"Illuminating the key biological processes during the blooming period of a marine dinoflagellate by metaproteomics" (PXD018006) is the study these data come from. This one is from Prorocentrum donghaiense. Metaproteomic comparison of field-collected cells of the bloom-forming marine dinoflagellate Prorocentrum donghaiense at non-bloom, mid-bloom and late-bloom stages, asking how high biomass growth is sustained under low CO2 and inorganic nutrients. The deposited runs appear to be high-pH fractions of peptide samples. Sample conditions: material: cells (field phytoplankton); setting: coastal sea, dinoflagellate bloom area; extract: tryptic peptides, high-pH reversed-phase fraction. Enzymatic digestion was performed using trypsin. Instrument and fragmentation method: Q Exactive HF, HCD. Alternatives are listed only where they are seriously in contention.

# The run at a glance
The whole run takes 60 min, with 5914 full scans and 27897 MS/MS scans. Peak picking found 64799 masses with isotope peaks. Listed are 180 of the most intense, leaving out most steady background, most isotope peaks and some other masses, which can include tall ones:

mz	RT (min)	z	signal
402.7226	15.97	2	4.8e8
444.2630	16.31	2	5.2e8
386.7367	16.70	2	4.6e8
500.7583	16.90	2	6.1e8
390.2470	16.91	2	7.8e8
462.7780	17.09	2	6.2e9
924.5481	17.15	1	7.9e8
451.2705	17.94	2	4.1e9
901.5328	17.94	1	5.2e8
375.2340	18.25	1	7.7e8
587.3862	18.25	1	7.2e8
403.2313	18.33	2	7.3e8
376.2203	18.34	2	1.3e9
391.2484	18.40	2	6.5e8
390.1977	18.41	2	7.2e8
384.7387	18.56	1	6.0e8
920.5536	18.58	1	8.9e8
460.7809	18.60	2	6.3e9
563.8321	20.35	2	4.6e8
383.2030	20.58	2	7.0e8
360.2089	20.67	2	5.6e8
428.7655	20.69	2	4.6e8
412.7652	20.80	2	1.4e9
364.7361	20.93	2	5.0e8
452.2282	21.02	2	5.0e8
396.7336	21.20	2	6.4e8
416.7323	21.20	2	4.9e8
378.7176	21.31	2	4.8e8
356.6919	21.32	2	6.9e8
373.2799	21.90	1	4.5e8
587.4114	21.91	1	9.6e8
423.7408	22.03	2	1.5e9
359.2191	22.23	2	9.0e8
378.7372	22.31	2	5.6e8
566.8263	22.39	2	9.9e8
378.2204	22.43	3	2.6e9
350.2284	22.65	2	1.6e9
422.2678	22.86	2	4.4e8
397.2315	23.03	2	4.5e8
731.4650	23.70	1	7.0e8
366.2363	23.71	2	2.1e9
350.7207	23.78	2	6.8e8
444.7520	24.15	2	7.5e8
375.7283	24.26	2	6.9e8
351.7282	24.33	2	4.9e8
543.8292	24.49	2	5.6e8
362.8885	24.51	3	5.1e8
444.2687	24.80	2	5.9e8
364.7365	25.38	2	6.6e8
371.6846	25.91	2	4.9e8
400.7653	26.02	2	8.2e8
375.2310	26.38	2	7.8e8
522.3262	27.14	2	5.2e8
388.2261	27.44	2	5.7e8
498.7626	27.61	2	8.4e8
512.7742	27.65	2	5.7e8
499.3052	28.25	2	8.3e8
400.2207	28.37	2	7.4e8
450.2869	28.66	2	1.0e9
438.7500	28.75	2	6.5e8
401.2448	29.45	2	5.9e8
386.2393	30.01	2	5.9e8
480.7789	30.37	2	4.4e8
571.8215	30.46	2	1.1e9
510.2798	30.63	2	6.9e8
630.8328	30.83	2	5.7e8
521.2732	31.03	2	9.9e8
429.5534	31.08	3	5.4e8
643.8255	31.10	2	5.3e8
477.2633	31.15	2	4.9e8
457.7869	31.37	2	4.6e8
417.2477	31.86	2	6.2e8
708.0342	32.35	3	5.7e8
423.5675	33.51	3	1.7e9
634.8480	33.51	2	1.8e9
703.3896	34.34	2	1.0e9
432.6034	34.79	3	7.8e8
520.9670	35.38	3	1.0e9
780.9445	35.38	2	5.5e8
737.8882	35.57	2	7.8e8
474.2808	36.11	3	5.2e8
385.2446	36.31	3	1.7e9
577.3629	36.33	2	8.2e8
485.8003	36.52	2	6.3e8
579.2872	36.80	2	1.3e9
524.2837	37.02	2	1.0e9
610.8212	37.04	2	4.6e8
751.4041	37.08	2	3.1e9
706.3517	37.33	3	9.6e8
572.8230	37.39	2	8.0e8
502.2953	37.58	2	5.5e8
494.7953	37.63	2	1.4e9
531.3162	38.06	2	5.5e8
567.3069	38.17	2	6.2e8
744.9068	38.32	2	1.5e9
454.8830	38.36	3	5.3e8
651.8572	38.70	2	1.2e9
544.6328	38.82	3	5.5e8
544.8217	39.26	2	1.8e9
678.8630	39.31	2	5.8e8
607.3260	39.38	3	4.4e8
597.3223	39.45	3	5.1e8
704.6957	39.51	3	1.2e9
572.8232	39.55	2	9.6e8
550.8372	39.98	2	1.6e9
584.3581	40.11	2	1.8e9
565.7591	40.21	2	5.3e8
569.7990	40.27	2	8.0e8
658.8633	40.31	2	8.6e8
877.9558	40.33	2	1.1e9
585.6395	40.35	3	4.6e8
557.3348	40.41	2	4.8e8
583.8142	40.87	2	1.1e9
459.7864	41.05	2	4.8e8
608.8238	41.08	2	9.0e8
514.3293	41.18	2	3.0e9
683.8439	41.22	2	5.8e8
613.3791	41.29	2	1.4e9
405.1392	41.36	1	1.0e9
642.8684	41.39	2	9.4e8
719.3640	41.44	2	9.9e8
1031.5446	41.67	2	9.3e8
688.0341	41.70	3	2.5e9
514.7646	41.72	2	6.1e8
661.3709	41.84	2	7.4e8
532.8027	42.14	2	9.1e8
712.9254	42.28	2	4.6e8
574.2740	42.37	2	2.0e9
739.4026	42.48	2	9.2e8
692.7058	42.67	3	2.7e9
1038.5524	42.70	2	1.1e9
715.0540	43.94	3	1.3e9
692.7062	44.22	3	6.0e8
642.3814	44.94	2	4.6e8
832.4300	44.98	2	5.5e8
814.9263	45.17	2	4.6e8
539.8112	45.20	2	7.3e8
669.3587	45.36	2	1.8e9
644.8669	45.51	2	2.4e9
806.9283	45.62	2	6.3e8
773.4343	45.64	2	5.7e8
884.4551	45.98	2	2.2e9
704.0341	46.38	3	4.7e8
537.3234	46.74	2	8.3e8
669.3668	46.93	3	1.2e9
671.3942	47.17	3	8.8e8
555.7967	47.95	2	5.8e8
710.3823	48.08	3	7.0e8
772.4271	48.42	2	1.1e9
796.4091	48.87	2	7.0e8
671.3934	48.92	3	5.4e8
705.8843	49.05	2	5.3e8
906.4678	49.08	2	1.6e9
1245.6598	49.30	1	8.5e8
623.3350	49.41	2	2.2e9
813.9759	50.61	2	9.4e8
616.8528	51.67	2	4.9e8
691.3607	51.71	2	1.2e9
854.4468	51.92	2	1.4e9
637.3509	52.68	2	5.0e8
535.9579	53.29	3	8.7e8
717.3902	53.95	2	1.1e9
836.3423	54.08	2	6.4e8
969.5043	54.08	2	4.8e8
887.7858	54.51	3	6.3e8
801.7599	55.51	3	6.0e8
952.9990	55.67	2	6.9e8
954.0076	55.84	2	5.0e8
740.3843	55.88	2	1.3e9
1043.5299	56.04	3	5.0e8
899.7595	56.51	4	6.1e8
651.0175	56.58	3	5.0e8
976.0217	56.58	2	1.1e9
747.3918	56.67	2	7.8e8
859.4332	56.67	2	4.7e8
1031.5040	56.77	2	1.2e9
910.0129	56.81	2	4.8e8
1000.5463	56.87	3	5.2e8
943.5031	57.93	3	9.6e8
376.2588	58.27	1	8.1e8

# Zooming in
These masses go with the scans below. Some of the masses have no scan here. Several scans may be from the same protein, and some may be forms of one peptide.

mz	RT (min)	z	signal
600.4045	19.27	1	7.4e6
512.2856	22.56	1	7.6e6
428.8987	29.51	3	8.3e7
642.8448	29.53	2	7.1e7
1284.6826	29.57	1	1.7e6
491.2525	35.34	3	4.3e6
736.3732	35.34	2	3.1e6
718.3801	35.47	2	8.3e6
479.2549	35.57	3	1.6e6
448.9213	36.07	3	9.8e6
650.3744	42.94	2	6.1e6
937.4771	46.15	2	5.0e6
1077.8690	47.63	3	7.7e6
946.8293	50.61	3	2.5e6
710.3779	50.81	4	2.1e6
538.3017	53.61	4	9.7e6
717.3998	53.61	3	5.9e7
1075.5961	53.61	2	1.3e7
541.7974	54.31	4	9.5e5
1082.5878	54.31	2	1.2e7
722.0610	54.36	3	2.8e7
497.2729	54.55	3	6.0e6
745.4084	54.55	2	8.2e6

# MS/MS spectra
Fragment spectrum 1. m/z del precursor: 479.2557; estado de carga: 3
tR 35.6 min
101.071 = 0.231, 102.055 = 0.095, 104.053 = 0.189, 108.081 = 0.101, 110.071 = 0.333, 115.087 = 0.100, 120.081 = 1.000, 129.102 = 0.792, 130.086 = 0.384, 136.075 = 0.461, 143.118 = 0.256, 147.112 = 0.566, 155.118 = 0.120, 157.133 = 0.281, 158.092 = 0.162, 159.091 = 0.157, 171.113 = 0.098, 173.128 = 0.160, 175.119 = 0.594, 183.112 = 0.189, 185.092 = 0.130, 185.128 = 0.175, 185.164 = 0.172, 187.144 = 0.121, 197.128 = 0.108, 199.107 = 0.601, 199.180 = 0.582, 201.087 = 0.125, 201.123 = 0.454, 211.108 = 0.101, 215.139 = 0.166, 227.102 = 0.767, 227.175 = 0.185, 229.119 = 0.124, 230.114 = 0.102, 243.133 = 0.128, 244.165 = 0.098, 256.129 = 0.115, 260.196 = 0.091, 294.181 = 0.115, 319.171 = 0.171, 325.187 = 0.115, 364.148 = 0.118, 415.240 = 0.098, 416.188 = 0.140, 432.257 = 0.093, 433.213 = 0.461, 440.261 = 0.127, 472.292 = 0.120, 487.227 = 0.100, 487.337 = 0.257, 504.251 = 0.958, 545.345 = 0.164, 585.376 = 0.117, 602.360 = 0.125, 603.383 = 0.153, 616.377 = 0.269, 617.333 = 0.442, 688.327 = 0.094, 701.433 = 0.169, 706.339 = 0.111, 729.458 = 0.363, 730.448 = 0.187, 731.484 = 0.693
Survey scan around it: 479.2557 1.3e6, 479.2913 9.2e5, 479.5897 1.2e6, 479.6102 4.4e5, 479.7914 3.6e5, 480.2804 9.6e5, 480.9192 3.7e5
Explained peaks:
175.119,y1 +R
319.171,y3 +SG
433.213,y4 +N
504.251,y5 +A
617.333,y6 +L
215.139,b2 +LT
706.339,b6
158.092,y1-NH3
416.188,y4-NH3
487.227,y5-NH3
197.128,b2-H2O
325.187,b3-H2O
688.327,b6-H2O
187.144,a2
364.148,internal YAE
101.071,immonium Q
102.055,immonium E
136.075,immonium Y
Suggested sequence: LTQYAEILANSGR
How sure: 99%

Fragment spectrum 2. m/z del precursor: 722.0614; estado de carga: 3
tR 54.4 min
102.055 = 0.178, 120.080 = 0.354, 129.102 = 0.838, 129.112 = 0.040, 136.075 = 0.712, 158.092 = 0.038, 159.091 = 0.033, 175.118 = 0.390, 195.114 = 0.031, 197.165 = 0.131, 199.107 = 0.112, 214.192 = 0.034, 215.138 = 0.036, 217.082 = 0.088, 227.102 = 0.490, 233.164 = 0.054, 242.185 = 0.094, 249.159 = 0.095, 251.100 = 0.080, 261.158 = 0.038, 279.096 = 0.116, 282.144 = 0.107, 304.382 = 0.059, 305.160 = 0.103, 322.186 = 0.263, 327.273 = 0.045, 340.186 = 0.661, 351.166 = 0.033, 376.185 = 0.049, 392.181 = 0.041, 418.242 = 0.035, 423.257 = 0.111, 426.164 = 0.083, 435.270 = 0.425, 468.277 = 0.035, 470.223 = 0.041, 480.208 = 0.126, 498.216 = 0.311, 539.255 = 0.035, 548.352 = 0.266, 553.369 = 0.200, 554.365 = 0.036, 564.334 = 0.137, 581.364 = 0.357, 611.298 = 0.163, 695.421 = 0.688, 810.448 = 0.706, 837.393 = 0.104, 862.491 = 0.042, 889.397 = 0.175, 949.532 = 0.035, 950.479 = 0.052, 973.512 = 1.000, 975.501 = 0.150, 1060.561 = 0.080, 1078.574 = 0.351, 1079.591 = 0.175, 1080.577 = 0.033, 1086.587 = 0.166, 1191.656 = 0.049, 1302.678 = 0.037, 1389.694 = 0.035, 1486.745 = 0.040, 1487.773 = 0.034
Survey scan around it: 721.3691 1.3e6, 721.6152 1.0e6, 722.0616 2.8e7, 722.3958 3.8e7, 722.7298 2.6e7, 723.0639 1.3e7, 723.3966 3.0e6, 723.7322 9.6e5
Explained peaks:
175.118,y1 +R
322.186,y2 +F
435.270,y3 +I
548.352,y4 +I
695.421,y5 +F
810.448,y6 +D
973.512,y7 +Y
1086.587,y8 +I
1302.678,y10 +SE
1389.694,y11 +S
1486.745,y12 +P
242.185,b2 +KI
468.277,b4 +PE
581.364,b5 +I
862.491,b8 +PPS
949.532,b9 +S
1078.574,b10 +E
1191.656,b11 +I
158.092,y1-NH3
305.160,y2-NH3
418.242,y3-NH3
564.334,b5-NH3
1060.561,b10-H2O
214.192,a2
553.369,a5
195.114,internal PP
199.107,internal PE-CO
217.082,internal SE
227.102,internal PE
233.164,internal FI-CO
251.100,internal YD-CO
261.158,internal FI
279.096,internal YD
282.144,internal PPS
340.186,internal IPE
376.185,internal DFI
392.181,internal IYD
426.164,internal YDF
498.216,internal PPSSE
611.298,internal PPSSEI
102.055,immonium E
120.080,immonium F
129.112,immonium R
136.075,immonium Y
Suggested sequence: KIPEIPPSSEIYDFIIFR
How sure: 99%

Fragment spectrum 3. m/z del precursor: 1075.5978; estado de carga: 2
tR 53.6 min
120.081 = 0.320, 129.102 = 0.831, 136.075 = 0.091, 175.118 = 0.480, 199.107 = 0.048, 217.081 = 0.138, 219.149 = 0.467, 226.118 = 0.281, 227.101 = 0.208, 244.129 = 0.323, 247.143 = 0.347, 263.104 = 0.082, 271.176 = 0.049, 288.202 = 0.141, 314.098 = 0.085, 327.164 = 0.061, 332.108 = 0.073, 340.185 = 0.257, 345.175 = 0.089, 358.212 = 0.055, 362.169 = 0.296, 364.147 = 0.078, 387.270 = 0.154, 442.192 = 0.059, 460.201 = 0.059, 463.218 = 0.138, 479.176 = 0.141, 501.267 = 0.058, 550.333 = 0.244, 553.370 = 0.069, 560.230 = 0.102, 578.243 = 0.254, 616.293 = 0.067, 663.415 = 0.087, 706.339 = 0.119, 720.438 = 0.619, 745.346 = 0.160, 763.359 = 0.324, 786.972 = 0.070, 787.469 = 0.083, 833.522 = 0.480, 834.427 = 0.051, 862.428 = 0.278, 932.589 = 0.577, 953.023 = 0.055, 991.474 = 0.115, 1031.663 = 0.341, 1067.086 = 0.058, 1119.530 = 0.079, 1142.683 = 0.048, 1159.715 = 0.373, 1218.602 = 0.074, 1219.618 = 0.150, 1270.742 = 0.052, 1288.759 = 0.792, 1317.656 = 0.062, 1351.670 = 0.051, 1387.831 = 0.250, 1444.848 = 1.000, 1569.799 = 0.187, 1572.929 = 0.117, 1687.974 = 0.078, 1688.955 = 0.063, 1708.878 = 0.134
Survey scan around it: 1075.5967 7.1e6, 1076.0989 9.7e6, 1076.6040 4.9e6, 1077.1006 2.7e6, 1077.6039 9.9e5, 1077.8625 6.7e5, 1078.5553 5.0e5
Explained peaks:
175.118,y1 +R
288.202,y2 +I
387.270,y3 +V
550.333,y4 +Y
663.415,y5 +L
720.438,y6 +G
833.522,y7 +L
932.589,y8 +V
1031.663,y9 +V
1159.715,y10 +Q
1288.759,y11 +E
1387.831,y12 +V
1444.848,y13 +G
1572.929,y14 +K
786.972,y14^2
1687.974,y15 +D
247.143,b2 +VF
362.169,b3 +D
463.218,b4 +T
578.243,b5 +D
706.339,b6 +K
763.359,b7 +G
862.428,b8 +V
991.474,b9 +E
1119.530,b10 +Q
1218.602,b11 +V
1317.656,b12 +V
271.176,y2-NH3
1142.683,y10-NH3
1270.742,y11-H2O
560.230,b5-H2O
745.346,b7-H2O
219.149,a2
834.427,a8
1067.086,prec-NH3^2
217.081,internal DT
244.129,internal DK
263.104,internal FD
314.098,internal DTD-H2O
327.164,internal TDK-H2O
332.108,internal DTD
345.175,internal TDK
364.147,internal FDT
460.201,internal DTDK
479.176,internal FDTD
120.081,immonium F
136.075,immonium Y
787.469,y14^2 13C
Suggested sequence: VFDTDKGVEQVVLGLYVIR
How sure: 99%

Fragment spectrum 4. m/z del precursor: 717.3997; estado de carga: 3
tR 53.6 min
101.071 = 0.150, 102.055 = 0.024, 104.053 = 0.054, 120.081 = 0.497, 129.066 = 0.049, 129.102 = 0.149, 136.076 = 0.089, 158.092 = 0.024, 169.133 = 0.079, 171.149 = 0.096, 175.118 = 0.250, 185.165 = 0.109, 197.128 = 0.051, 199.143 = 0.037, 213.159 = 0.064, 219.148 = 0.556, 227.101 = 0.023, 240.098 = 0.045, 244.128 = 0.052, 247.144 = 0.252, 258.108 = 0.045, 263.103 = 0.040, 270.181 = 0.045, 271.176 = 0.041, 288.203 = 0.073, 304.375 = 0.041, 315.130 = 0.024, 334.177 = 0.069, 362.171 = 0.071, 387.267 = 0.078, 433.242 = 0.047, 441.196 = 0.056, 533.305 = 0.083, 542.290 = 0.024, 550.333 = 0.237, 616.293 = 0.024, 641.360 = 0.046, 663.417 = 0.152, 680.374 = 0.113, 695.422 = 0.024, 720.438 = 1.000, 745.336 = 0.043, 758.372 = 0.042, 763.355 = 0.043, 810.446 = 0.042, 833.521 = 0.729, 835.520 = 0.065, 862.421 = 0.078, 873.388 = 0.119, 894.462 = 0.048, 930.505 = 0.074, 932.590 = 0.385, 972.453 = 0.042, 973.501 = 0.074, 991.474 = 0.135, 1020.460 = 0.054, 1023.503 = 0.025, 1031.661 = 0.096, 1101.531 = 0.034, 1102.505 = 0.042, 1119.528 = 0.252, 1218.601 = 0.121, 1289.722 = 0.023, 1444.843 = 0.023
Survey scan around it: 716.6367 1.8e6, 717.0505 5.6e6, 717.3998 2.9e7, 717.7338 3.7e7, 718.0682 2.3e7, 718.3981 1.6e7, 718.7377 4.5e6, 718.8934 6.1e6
Same neutral mass as scan 3, in a different charge state and at about the same time. Shared peaks include that scan's y3, y4, y5, y6, y7, y8, y9 and y13.
Explained peaks:
175.118,y1 +R
288.203,y2 +I
387.267,y3 +V
550.333,y4 +Y
663.417,y5 +L
720.438,y6 +G
833.521,y7 +L
932.590,y8 +V
1031.661,y9 +V
1444.843,y13
247.144,b2 +VF
362.171,b3 +D
763.355,b7
862.421,b8 +V
991.474,b9 +E
1119.528,b10 +Q
1218.601,b11 +V
158.092,y1-NH3
271.176,y2-NH3
533.305,y4-NH3
1101.531,b10-H2O
1102.505,b10-NH3
219.148,a2
334.177,a3
171.149,internal VV-CO
185.165,internal VL-CO
199.143,internal VV
213.159,internal VL
240.098,internal EQ-H2O
244.128,internal DK
258.108,internal EQ
263.103,internal FD
270.181,internal VLG
433.242,internal GLYV
101.071,immonium Q
102.055,immonium E
120.081,immonium F
136.076,immonium Y
Suggested sequence: VFDTDKGVEQVVLGLYVIR
How sure: 99%

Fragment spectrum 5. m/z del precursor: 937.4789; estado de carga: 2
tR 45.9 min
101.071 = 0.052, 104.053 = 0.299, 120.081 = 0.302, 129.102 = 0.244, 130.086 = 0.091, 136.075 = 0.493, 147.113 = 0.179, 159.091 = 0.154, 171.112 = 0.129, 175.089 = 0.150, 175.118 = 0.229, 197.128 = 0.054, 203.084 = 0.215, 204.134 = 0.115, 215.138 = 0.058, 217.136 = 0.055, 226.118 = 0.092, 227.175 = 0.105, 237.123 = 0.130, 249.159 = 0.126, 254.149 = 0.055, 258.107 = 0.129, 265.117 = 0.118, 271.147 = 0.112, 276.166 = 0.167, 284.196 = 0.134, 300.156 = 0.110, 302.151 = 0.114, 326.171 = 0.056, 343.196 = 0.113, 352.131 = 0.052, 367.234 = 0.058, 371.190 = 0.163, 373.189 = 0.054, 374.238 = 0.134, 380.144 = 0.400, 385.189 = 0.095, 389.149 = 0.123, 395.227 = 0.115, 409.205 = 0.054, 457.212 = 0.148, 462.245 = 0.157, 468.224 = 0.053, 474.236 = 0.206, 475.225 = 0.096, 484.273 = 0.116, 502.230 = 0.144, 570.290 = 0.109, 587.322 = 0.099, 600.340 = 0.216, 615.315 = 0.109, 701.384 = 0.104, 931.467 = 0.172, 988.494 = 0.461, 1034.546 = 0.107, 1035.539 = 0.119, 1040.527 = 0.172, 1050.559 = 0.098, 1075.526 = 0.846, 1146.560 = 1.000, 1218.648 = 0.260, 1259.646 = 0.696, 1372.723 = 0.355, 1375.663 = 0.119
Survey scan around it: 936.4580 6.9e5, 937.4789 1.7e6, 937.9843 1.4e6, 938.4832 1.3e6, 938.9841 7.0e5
Explained peaks:
175.118,y1 +R
276.166,y2 +T
462.245,y3 +W
931.467,y8
988.494,y9 +G
1075.526,y10 +S
1146.560,y11 +A
1259.646,y12 +L
1372.723,y13 +L
203.084,b2 +MA
389.149,b4 +EG
502.230,b5 +L
615.315,b6 +L
175.089,a2
474.236,a5
587.322,a6
171.112,internal GL
227.175,internal LL
258.107,internal AEG
284.196,internal GLL
300.156,internal EGL
371.190,internal AEGL
101.071,immonium Q
104.053,immonium M
159.091,immonium W
Suggested sequence: MAEGLLLASGGGNQLWTR
How sure: 99%

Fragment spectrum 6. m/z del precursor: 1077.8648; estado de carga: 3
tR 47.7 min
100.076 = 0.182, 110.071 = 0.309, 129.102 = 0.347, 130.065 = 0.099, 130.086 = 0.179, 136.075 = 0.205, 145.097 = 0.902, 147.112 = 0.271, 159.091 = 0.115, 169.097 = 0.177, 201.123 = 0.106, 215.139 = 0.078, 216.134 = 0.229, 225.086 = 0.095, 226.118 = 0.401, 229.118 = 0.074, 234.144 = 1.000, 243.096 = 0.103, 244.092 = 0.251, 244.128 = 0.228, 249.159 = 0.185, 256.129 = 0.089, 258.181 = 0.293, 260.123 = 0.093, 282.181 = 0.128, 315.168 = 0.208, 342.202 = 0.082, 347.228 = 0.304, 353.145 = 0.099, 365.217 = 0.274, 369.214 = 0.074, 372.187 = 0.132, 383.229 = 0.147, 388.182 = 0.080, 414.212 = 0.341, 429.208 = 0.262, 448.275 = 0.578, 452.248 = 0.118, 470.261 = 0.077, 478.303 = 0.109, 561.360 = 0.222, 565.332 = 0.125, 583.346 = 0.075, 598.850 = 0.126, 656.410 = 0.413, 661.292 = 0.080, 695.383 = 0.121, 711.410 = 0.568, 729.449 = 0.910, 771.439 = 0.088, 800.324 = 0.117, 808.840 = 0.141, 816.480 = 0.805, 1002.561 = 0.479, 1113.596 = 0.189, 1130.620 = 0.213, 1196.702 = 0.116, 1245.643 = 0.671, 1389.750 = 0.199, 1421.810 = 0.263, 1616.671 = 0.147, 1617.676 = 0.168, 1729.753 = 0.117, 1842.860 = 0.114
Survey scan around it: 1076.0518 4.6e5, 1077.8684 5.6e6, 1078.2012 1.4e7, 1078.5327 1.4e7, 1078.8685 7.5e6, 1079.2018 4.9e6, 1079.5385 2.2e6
Explained peaks: -
Suggested sequence: no reliable match

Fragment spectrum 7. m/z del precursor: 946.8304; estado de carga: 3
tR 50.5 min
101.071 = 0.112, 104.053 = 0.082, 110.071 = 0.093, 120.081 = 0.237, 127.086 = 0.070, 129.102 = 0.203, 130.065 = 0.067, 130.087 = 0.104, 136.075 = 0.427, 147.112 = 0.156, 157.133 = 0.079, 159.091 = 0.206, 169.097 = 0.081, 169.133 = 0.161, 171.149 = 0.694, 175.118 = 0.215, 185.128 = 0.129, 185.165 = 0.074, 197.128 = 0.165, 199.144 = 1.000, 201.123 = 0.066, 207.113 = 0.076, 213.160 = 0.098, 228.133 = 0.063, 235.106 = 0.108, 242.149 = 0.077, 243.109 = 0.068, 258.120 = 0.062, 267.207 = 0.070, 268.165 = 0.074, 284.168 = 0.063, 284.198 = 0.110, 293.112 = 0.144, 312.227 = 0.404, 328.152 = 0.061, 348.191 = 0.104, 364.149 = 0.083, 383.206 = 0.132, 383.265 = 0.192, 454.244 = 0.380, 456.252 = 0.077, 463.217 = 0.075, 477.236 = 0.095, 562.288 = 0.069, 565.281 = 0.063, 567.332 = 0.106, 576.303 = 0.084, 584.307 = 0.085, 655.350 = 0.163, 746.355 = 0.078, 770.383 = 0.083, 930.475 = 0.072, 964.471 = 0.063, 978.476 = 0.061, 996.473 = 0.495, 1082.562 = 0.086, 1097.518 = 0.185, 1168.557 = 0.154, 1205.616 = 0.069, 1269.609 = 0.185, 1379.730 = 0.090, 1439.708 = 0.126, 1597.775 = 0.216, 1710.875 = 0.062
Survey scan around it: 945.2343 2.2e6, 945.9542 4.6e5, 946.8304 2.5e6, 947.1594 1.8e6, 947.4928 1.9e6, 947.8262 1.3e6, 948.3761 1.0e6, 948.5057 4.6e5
Explained peaks:
147.112,y1 +K
284.168,y2 +H
456.252,y4 +AT
584.307,y5 +Q
655.350,y6 +A
770.383,y7 +D
996.473,y9 +PE
1097.518,y10 +T
1168.557,y11 +A
1269.609,y12 +T
1439.708,y14 +GL
1597.775,y16 +GT
1710.875,y17 +I
1082.562,y21^2
199.144,b2 +VV
312.227,b3 +I
383.265,b4 +A
129.102,y1-H2O
130.087,y1-NH3
171.149,a2
157.133,internal IA-CO
169.133,internal PV-CO
185.128,internal IA
185.165,internal VI-CO
197.128,internal PV
207.113,internal AY-CO
213.160,internal VI
235.106,internal AY
242.149,internal AIG
284.198,internal VIA
293.112,internal YE
328.152,internal TPE
348.191,internal IAY
364.149,internal AYE
383.206,internal PVW
454.244,internal PVWA
477.236,internal IAYE
101.071,immonium Q
110.071,immonium H
136.075,immonium Y
159.091,immonium W
Suggested sequence: VVIAYEPVWAIGTGLTATPEDAQATHK
How sure: 65%
Alternative assignments: VVLAYEPVWAIGTGLTATPEDAQATHK - 35%

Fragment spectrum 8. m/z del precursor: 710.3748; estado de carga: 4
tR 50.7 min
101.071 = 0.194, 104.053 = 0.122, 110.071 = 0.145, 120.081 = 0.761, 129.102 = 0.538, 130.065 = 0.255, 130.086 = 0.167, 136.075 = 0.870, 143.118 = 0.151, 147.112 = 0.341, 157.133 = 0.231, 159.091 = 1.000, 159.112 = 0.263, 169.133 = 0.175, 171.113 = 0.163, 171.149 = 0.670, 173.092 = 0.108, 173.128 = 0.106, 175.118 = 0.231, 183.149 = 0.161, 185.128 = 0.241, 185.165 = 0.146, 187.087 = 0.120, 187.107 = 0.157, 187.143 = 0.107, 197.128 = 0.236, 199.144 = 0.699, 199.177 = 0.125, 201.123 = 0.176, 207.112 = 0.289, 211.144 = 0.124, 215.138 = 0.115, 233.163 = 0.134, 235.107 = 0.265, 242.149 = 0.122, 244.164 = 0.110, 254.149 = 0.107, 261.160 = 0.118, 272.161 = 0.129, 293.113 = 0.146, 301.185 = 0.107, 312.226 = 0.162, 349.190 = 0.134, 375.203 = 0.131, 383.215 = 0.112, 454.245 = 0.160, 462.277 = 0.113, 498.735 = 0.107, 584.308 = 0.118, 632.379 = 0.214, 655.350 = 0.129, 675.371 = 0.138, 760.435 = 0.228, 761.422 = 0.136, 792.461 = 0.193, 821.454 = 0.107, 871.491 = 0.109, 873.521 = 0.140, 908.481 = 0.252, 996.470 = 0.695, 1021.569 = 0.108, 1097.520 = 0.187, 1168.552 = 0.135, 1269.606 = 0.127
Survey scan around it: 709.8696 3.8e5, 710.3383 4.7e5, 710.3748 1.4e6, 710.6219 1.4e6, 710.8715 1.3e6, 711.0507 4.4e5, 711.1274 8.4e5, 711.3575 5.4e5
Explained peaks:
147.112,y1 +K
584.308,y5
655.350,y6 +A
996.470,y9 +PED
498.735,y9^2
1097.520,y10 +T
1168.552,y11 +A
1269.606,y12 +T
199.144,b2 +VV
312.226,b3 +I
675.371,b6 +AYE
871.491,b8 +PV
129.102,y1-H2O
130.086,y1-NH3
171.149,a2
143.118,internal IG-CO
157.133,internal IA-CO
169.133,internal PV-CO
171.113,internal IG
173.092,internal TA
185.128,internal IA
187.143,internal LT-CO
197.128,internal PV
207.112,internal AY-CO
215.138,internal LT
235.107,internal AY
242.149,internal AIG
254.149,internal IGT-H2O
272.161,internal IGT
293.113,internal YE
454.245,internal PVWA
101.071,immonium Q
110.071,immonium H
136.075,immonium Y
159.091,immonium W
Suggested sequence: VVIAYEPVWAIGTGLTATPEDAQATHK
How sure: 55%
Alternative assignments: VVLAYEPVWAIGTGLTATPEDAQATHK - 30%

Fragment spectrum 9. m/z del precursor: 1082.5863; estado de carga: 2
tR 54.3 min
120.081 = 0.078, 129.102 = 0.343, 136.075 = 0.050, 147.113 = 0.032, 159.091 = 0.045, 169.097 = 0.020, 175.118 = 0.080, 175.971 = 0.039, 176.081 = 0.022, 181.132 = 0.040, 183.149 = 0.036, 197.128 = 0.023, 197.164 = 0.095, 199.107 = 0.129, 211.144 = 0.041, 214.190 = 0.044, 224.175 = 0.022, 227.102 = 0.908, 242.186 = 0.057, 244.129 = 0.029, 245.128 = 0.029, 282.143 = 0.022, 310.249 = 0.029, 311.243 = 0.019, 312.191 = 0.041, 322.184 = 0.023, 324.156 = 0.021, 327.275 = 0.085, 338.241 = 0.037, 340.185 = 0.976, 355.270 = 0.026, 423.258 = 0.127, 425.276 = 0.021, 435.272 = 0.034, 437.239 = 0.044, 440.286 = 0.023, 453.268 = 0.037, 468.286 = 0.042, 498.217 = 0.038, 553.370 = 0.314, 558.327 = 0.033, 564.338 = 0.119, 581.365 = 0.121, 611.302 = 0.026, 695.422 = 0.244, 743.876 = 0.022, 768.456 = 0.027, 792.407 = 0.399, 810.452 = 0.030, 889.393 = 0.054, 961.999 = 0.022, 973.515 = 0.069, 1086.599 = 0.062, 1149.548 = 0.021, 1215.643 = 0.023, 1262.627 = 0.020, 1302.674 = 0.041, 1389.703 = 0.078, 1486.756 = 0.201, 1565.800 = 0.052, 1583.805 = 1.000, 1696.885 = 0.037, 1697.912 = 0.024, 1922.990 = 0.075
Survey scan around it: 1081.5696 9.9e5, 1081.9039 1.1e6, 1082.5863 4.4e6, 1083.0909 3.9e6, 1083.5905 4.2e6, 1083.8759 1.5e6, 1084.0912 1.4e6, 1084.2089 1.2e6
Same neutral mass as scan 2, at another charge and at about the same time. The peaks in common include that scan's y3, y5, y6, y7, y8, y10, y11 and y12.
Explained peaks:
175.118,y1 +R
322.184,y2 +F
435.272,y3 +I
695.422,y5 +FI
810.452,y6 +D
973.515,y7 +Y
1086.599,y8 +I
1215.643,y9 +E
1302.674,y10 +S
1389.703,y11 +S
1486.756,y12 +P
743.876,y12^2
1583.805,y13 +P
792.407,y13^2
1696.885,y14 +I
1922.990,y16 +PE
961.999,y16^2
242.186,b2 +KI
468.286,b4 +PE
581.365,b5 +I
1565.800,y13-H2O
224.175,b2-H2O
564.338,b5-NH3
214.190,a2
311.243,a3
440.286,a4
553.370,a5
183.149,internal IP-CO
199.107,internal PE-CO
211.144,internal IP
227.102,internal PE
282.143,internal PPS
340.185,internal IPE
437.239,internal PEIP
453.268,internal IPEI
498.217,internal PPSSE
611.302,internal PPSSEI
120.081,immonium F
136.075,immonium Y
Suggested sequence: KIPEIPPSSEIYDFIIFR
How sure: 99%

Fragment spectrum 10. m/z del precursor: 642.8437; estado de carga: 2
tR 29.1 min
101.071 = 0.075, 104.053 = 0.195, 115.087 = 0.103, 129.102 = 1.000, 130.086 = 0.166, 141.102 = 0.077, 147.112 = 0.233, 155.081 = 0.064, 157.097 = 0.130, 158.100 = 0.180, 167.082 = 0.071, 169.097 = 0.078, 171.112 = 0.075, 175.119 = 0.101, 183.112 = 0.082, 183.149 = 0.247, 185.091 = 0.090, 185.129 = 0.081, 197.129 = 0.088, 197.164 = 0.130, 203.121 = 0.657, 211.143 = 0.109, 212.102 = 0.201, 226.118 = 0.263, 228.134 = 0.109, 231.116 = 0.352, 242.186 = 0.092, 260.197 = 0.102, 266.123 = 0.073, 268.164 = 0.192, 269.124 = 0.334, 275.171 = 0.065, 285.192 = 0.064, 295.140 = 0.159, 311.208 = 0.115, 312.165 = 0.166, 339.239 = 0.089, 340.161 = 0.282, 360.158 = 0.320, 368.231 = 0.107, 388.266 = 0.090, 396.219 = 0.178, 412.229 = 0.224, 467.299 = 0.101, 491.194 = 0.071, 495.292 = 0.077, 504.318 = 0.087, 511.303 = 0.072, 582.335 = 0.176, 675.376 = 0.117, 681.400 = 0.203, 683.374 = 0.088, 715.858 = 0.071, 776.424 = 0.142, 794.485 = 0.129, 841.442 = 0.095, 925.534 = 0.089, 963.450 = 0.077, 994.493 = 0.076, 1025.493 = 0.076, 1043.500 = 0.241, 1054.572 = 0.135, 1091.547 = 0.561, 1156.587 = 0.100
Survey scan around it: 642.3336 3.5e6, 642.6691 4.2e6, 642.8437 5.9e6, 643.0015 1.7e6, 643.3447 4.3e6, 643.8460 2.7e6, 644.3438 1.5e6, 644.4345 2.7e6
Explained peaks:
147.112,y1 +K
275.171,y2 +Q
412.229,y3 +H
511.303,y4 +V
582.335,y5 +A
681.400,y6 +V
794.485,y7 +I
925.534,y8 +M
1054.572,y9 +E
231.116,b2 +MV
360.158,b3 +E
491.194,b4 +M
129.102,y1-H2O
130.086,y1-NH3
203.121,a2
101.071,immonium Q
104.053,immonium M
Suggested sequence: MVEMIVAVHQK
How sure: 99%

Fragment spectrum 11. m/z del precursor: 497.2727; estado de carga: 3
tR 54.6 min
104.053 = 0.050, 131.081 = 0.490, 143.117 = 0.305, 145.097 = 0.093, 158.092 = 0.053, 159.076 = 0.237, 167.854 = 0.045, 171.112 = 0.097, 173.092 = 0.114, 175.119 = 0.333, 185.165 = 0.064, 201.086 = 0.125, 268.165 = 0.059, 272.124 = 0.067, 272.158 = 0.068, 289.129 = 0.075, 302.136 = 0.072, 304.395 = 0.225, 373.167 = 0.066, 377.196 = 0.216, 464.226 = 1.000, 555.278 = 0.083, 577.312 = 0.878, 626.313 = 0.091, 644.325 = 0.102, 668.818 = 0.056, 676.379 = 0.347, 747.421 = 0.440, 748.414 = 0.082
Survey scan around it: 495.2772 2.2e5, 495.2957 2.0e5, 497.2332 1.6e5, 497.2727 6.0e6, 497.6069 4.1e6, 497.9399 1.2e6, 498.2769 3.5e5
Explained peaks:
175.119,y1 +R
377.196,y3 +AM
464.226,y4 +S
577.312,y5 +L
676.379,y6 +V
747.421,y7 +A
159.076,b2 +SA
272.158,b3 +L
644.325,b7
158.092,y1-NH3
289.129,y2-NH3
555.278,b6-H2O
626.313,b7-H2O
131.081,a2
143.117,internal AV-CO
145.097,internal TA-CO
171.112,internal AV
173.092,internal TA
201.086,internal AE
272.124,internal AEA
302.136,internal TAE
104.053,immonium M
Suggested sequence: SALTAEAVAVLSAMR
How sure: 99%

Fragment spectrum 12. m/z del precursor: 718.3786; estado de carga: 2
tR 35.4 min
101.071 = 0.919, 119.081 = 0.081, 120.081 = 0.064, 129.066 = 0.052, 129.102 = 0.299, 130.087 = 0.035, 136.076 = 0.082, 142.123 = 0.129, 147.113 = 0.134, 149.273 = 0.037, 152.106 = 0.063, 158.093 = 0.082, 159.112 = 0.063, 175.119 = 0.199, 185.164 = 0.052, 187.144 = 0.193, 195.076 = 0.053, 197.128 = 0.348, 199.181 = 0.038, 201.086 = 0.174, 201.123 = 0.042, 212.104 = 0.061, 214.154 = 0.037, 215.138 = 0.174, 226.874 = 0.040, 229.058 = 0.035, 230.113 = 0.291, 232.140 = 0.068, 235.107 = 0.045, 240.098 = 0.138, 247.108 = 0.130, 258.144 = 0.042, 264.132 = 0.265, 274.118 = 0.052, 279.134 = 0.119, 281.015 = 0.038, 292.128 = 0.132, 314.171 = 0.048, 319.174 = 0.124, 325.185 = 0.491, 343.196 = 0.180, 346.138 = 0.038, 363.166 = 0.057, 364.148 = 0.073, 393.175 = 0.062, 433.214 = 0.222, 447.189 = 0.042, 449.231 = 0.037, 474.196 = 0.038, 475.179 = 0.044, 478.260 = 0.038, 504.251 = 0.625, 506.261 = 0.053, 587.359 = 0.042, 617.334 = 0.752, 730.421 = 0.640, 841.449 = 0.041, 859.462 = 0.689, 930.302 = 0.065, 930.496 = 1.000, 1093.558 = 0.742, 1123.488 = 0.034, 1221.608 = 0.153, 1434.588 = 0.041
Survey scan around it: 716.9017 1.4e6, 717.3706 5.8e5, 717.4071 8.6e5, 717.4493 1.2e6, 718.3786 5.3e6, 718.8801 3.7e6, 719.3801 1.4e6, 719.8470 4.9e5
The same neutral mass as scan 1, at another charge and at about the same time. The peaks in common include scan 1's b2, y1, y3, y4, y5 and y6.
Explained peaks:
175.119,y1 +R
232.140,y2 +G
319.174,y3 +S
433.214,y4 +N
504.251,y5 +A
617.334,y6 +L
730.421,y7 +I
859.462,y8 +E
930.496,y9 +A
1093.558,y10 +Y
1221.608,y11 +Q
215.138,b2 +LT
343.196,b3 +Q
506.261,b4 +Y
158.093,y1-NH3
841.449,y8-H2O
197.128,b2-H2O
325.185,b3-H2O
187.144,a2
201.086,internal AE
212.104,internal TQ-H2O
230.113,internal TQ
235.107,internal YA
264.132,internal QY-CO
292.128,internal QY
314.171,internal AEI
346.138,internal YAE-H2O
363.166,internal QYA
364.148,internal YAE
393.175,internal TQY
101.071,immonium Q
136.076,immonium Y
Suggested sequence: LTQYAEILANSGR
How sure: 99%

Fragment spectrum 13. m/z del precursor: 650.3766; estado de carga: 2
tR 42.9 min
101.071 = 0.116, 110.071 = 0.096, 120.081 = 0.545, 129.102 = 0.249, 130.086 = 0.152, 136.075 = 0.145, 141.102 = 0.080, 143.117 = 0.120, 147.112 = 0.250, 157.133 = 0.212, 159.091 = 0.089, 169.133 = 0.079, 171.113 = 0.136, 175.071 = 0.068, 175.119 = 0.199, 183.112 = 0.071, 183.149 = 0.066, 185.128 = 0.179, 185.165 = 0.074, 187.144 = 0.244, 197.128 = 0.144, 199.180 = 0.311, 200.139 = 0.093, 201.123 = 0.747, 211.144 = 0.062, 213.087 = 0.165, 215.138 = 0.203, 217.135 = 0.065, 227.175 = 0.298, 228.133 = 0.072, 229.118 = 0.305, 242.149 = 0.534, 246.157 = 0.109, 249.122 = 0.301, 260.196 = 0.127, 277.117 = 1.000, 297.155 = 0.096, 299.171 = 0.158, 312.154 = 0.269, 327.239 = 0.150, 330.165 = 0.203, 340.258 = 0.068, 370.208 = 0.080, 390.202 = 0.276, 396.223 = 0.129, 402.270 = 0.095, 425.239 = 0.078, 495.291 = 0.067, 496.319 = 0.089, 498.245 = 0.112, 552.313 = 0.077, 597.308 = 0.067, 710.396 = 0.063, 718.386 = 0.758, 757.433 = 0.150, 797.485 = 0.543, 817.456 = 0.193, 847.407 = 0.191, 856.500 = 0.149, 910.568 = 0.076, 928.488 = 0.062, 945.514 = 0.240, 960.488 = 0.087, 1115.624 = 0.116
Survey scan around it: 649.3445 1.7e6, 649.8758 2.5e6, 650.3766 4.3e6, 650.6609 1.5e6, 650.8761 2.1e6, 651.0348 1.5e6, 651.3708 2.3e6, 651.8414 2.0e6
Explained peaks:
147.112,y1 +K
260.196,y2 +L
496.319,y4 +HV
757.433,y6 +NF
856.500,y7 +V
229.118,b2 +DL
330.165,b3 +T
129.102,y1-H2O
130.086,y1-NH3
312.154,b3-H2O
425.239,b4-H2O
201.123,a2
498.245,internal VNFH
110.071,immonium H
120.081,immonium F
Suggested sequence: DLTLVNFHVLK at M+1
How sure: 99%

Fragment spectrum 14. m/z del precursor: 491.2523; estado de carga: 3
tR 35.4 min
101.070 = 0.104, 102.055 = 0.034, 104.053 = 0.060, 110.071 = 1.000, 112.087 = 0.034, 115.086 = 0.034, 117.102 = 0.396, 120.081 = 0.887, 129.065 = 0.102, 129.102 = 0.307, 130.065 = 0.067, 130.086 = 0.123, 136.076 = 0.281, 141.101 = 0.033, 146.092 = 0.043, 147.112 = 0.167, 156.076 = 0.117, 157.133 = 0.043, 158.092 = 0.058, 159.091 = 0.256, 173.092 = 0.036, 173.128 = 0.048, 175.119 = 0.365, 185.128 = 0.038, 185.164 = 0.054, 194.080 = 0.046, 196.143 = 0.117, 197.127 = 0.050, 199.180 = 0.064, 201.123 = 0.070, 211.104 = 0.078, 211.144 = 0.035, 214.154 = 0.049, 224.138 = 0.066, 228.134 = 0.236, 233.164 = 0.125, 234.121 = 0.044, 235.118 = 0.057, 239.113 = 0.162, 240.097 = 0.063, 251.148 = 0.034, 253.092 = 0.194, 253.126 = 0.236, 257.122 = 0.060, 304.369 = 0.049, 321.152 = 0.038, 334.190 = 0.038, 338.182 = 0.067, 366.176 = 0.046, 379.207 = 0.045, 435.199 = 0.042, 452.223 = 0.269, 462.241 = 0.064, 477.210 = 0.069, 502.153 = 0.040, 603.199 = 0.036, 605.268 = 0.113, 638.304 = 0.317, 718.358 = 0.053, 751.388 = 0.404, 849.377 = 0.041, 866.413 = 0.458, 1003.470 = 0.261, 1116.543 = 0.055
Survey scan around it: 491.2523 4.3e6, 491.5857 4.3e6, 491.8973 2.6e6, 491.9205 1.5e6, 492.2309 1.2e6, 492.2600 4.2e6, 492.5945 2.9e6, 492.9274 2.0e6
Explained peaks:
175.119,y1 +R
338.182,y2 +Y
452.223,y3 +N
638.304,y4 +W
751.388,y5 +L
866.413,y6 +D
1003.470,y7 +H
1116.543,y8 +L
228.134,b2 +VQ
158.092,y1-NH3
321.152,y2-NH3
435.199,y3-NH3
849.377,y6-NH3
211.104,b2-NH3
251.148,internal LH
253.092,internal HD
257.122,internal QQ
366.176,internal LHD
379.207,internal QLH
101.070,immonium Q
110.071,immonium H
112.087,immonium R-NH3
136.076,immonium Y
159.091,immonium W
Suggested sequence: VQQLHDLWNYR
How sure: 99%

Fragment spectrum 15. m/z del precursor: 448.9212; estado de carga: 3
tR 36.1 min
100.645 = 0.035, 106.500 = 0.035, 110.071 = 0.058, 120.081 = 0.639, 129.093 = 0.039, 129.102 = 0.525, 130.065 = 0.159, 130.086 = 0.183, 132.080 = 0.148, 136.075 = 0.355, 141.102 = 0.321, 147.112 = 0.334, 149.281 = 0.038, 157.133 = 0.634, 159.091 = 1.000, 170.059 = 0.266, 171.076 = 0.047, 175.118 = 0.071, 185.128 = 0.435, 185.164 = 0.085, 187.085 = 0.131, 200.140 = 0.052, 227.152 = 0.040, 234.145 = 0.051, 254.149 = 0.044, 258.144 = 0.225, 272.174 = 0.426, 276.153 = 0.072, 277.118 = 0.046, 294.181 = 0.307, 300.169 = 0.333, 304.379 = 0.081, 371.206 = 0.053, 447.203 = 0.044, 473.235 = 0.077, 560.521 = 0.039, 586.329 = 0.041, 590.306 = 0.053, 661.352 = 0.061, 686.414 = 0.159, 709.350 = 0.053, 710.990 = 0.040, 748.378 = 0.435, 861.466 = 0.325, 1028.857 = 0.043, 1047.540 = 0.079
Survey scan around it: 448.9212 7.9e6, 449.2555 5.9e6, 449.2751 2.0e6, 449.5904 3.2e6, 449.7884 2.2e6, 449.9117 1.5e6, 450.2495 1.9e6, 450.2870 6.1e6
Explained peaks:
147.112,y1 +K
276.153,y2 +E
590.306,y5 +AKD
661.352,y6 +A
748.378,y7 +S
861.466,y8 +L
1047.540,y9 +W
185.128,b2 +IA
129.102,y1-H2O
130.086,y1-NH3
258.144,y2-H2O
157.133,a2
200.140,internal AK
272.174,internal LW-CO
300.169,internal LW
371.206,internal ALW
159.091,immonium W
Suggested sequence: IALWLSAAKDEK
How sure: 99%

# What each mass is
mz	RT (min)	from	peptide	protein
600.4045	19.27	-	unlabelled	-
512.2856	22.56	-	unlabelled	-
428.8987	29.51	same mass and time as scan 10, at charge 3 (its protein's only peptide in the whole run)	MVEMIVAVHQK	Signal recognition particle subunit SRP72 (A0ABN9Y7X1) (rests on one peptide)
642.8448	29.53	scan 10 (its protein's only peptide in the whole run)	MVEMIVAVHQK	Signal recognition particle subunit SRP72 (A0ABN9Y7X1) (rests on one peptide)
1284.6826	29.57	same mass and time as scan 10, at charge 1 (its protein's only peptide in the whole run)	MVEMIVAVHQK	Signal recognition particle subunit SRP72 (A0ABN9Y7X1) (rests on one peptide)
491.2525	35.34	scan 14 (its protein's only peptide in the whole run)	VQQLHDLWNYR	Uncharacterized protein (A0ABN9SSJ1) (rests on one peptide)
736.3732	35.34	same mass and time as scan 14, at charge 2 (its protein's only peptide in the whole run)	VQQLHDLWNYR	Uncharacterized protein (A0ABN9SSJ1) (rests on one peptide)
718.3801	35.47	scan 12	LTQYAEILANSGR	Protein transport protein sec31 (A0ABN9QI38)
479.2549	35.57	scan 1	LTQYAEILANSGR	Protein transport protein sec31 (A0ABN9QI38)
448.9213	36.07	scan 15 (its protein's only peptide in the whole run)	IALWLSAAKDEK	EIF-4F 25 kDa subunit (A0ABN9RBG2) (rests on one peptide)
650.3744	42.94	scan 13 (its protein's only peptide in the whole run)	DLTLVNFHVLK at M+1	Sulfotransferase (A0ABN9STB8) (rests on one peptide)
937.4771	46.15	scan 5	MAEGLLLASGGGNQLWTR	Protein transport protein sec31 (A0ABN9QI38)
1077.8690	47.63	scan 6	unlabelled	-
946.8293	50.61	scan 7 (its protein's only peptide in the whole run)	VVIAYEPVWAIGTGLTATPEDAQATHK (I or L uncertain)	Triosephosphate isomerase (A0ABN9Q7H6) (rests on one peptide)
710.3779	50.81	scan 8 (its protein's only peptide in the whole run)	VVIAYEPVWAIGTGLTATPEDAQATHK (I or L uncertain)	Triosephosphate isomerase (A0ABN9Q7H6) (rests on one peptide)
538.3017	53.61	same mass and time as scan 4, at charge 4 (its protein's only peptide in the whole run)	VFDTDKGVEQVVLGLYVIR	LSM8 (rests on one peptide)
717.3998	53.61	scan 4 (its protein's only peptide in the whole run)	VFDTDKGVEQVVLGLYVIR	LSM8 (rests on one peptide)
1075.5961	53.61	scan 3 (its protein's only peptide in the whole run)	VFDTDKGVEQVVLGLYVIR	LSM8 (rests on one peptide)
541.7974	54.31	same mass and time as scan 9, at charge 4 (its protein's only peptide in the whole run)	KIPEIPPSSEIYDFIIFR	Lsm14-like N-terminal domain-containing protein (A0ABN9XU38) (rests on one peptide)
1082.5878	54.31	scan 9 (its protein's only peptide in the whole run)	KIPEIPPSSEIYDFIIFR	Lsm14-like N-terminal domain-containing protein (A0ABN9XU38) (rests on one peptide)
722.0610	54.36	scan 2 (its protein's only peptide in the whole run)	KIPEIPPSSEIYDFIIFR	Lsm14-like N-terminal domain-containing protein (A0ABN9XU38) (rests on one peptide)
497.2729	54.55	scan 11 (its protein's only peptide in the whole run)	SALTAEAVAVLSAMR	Uncharacterized protein (A0ABN9T638) (rests on one peptide)
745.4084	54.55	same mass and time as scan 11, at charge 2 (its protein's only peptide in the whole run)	SALTAEAVAVLSAMR	Uncharacterized protein (A0ABN9T638) (rests on one peptide)

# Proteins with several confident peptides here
- Scans 1, 5 and 12: 2 peptides of Protein transport protein sec31 (PCOR1329_LOCUS12134, A0ABN9QI38, Prorocentrum cordatum). These scans cover residues 598-615 and 747-759 of its 783 residues.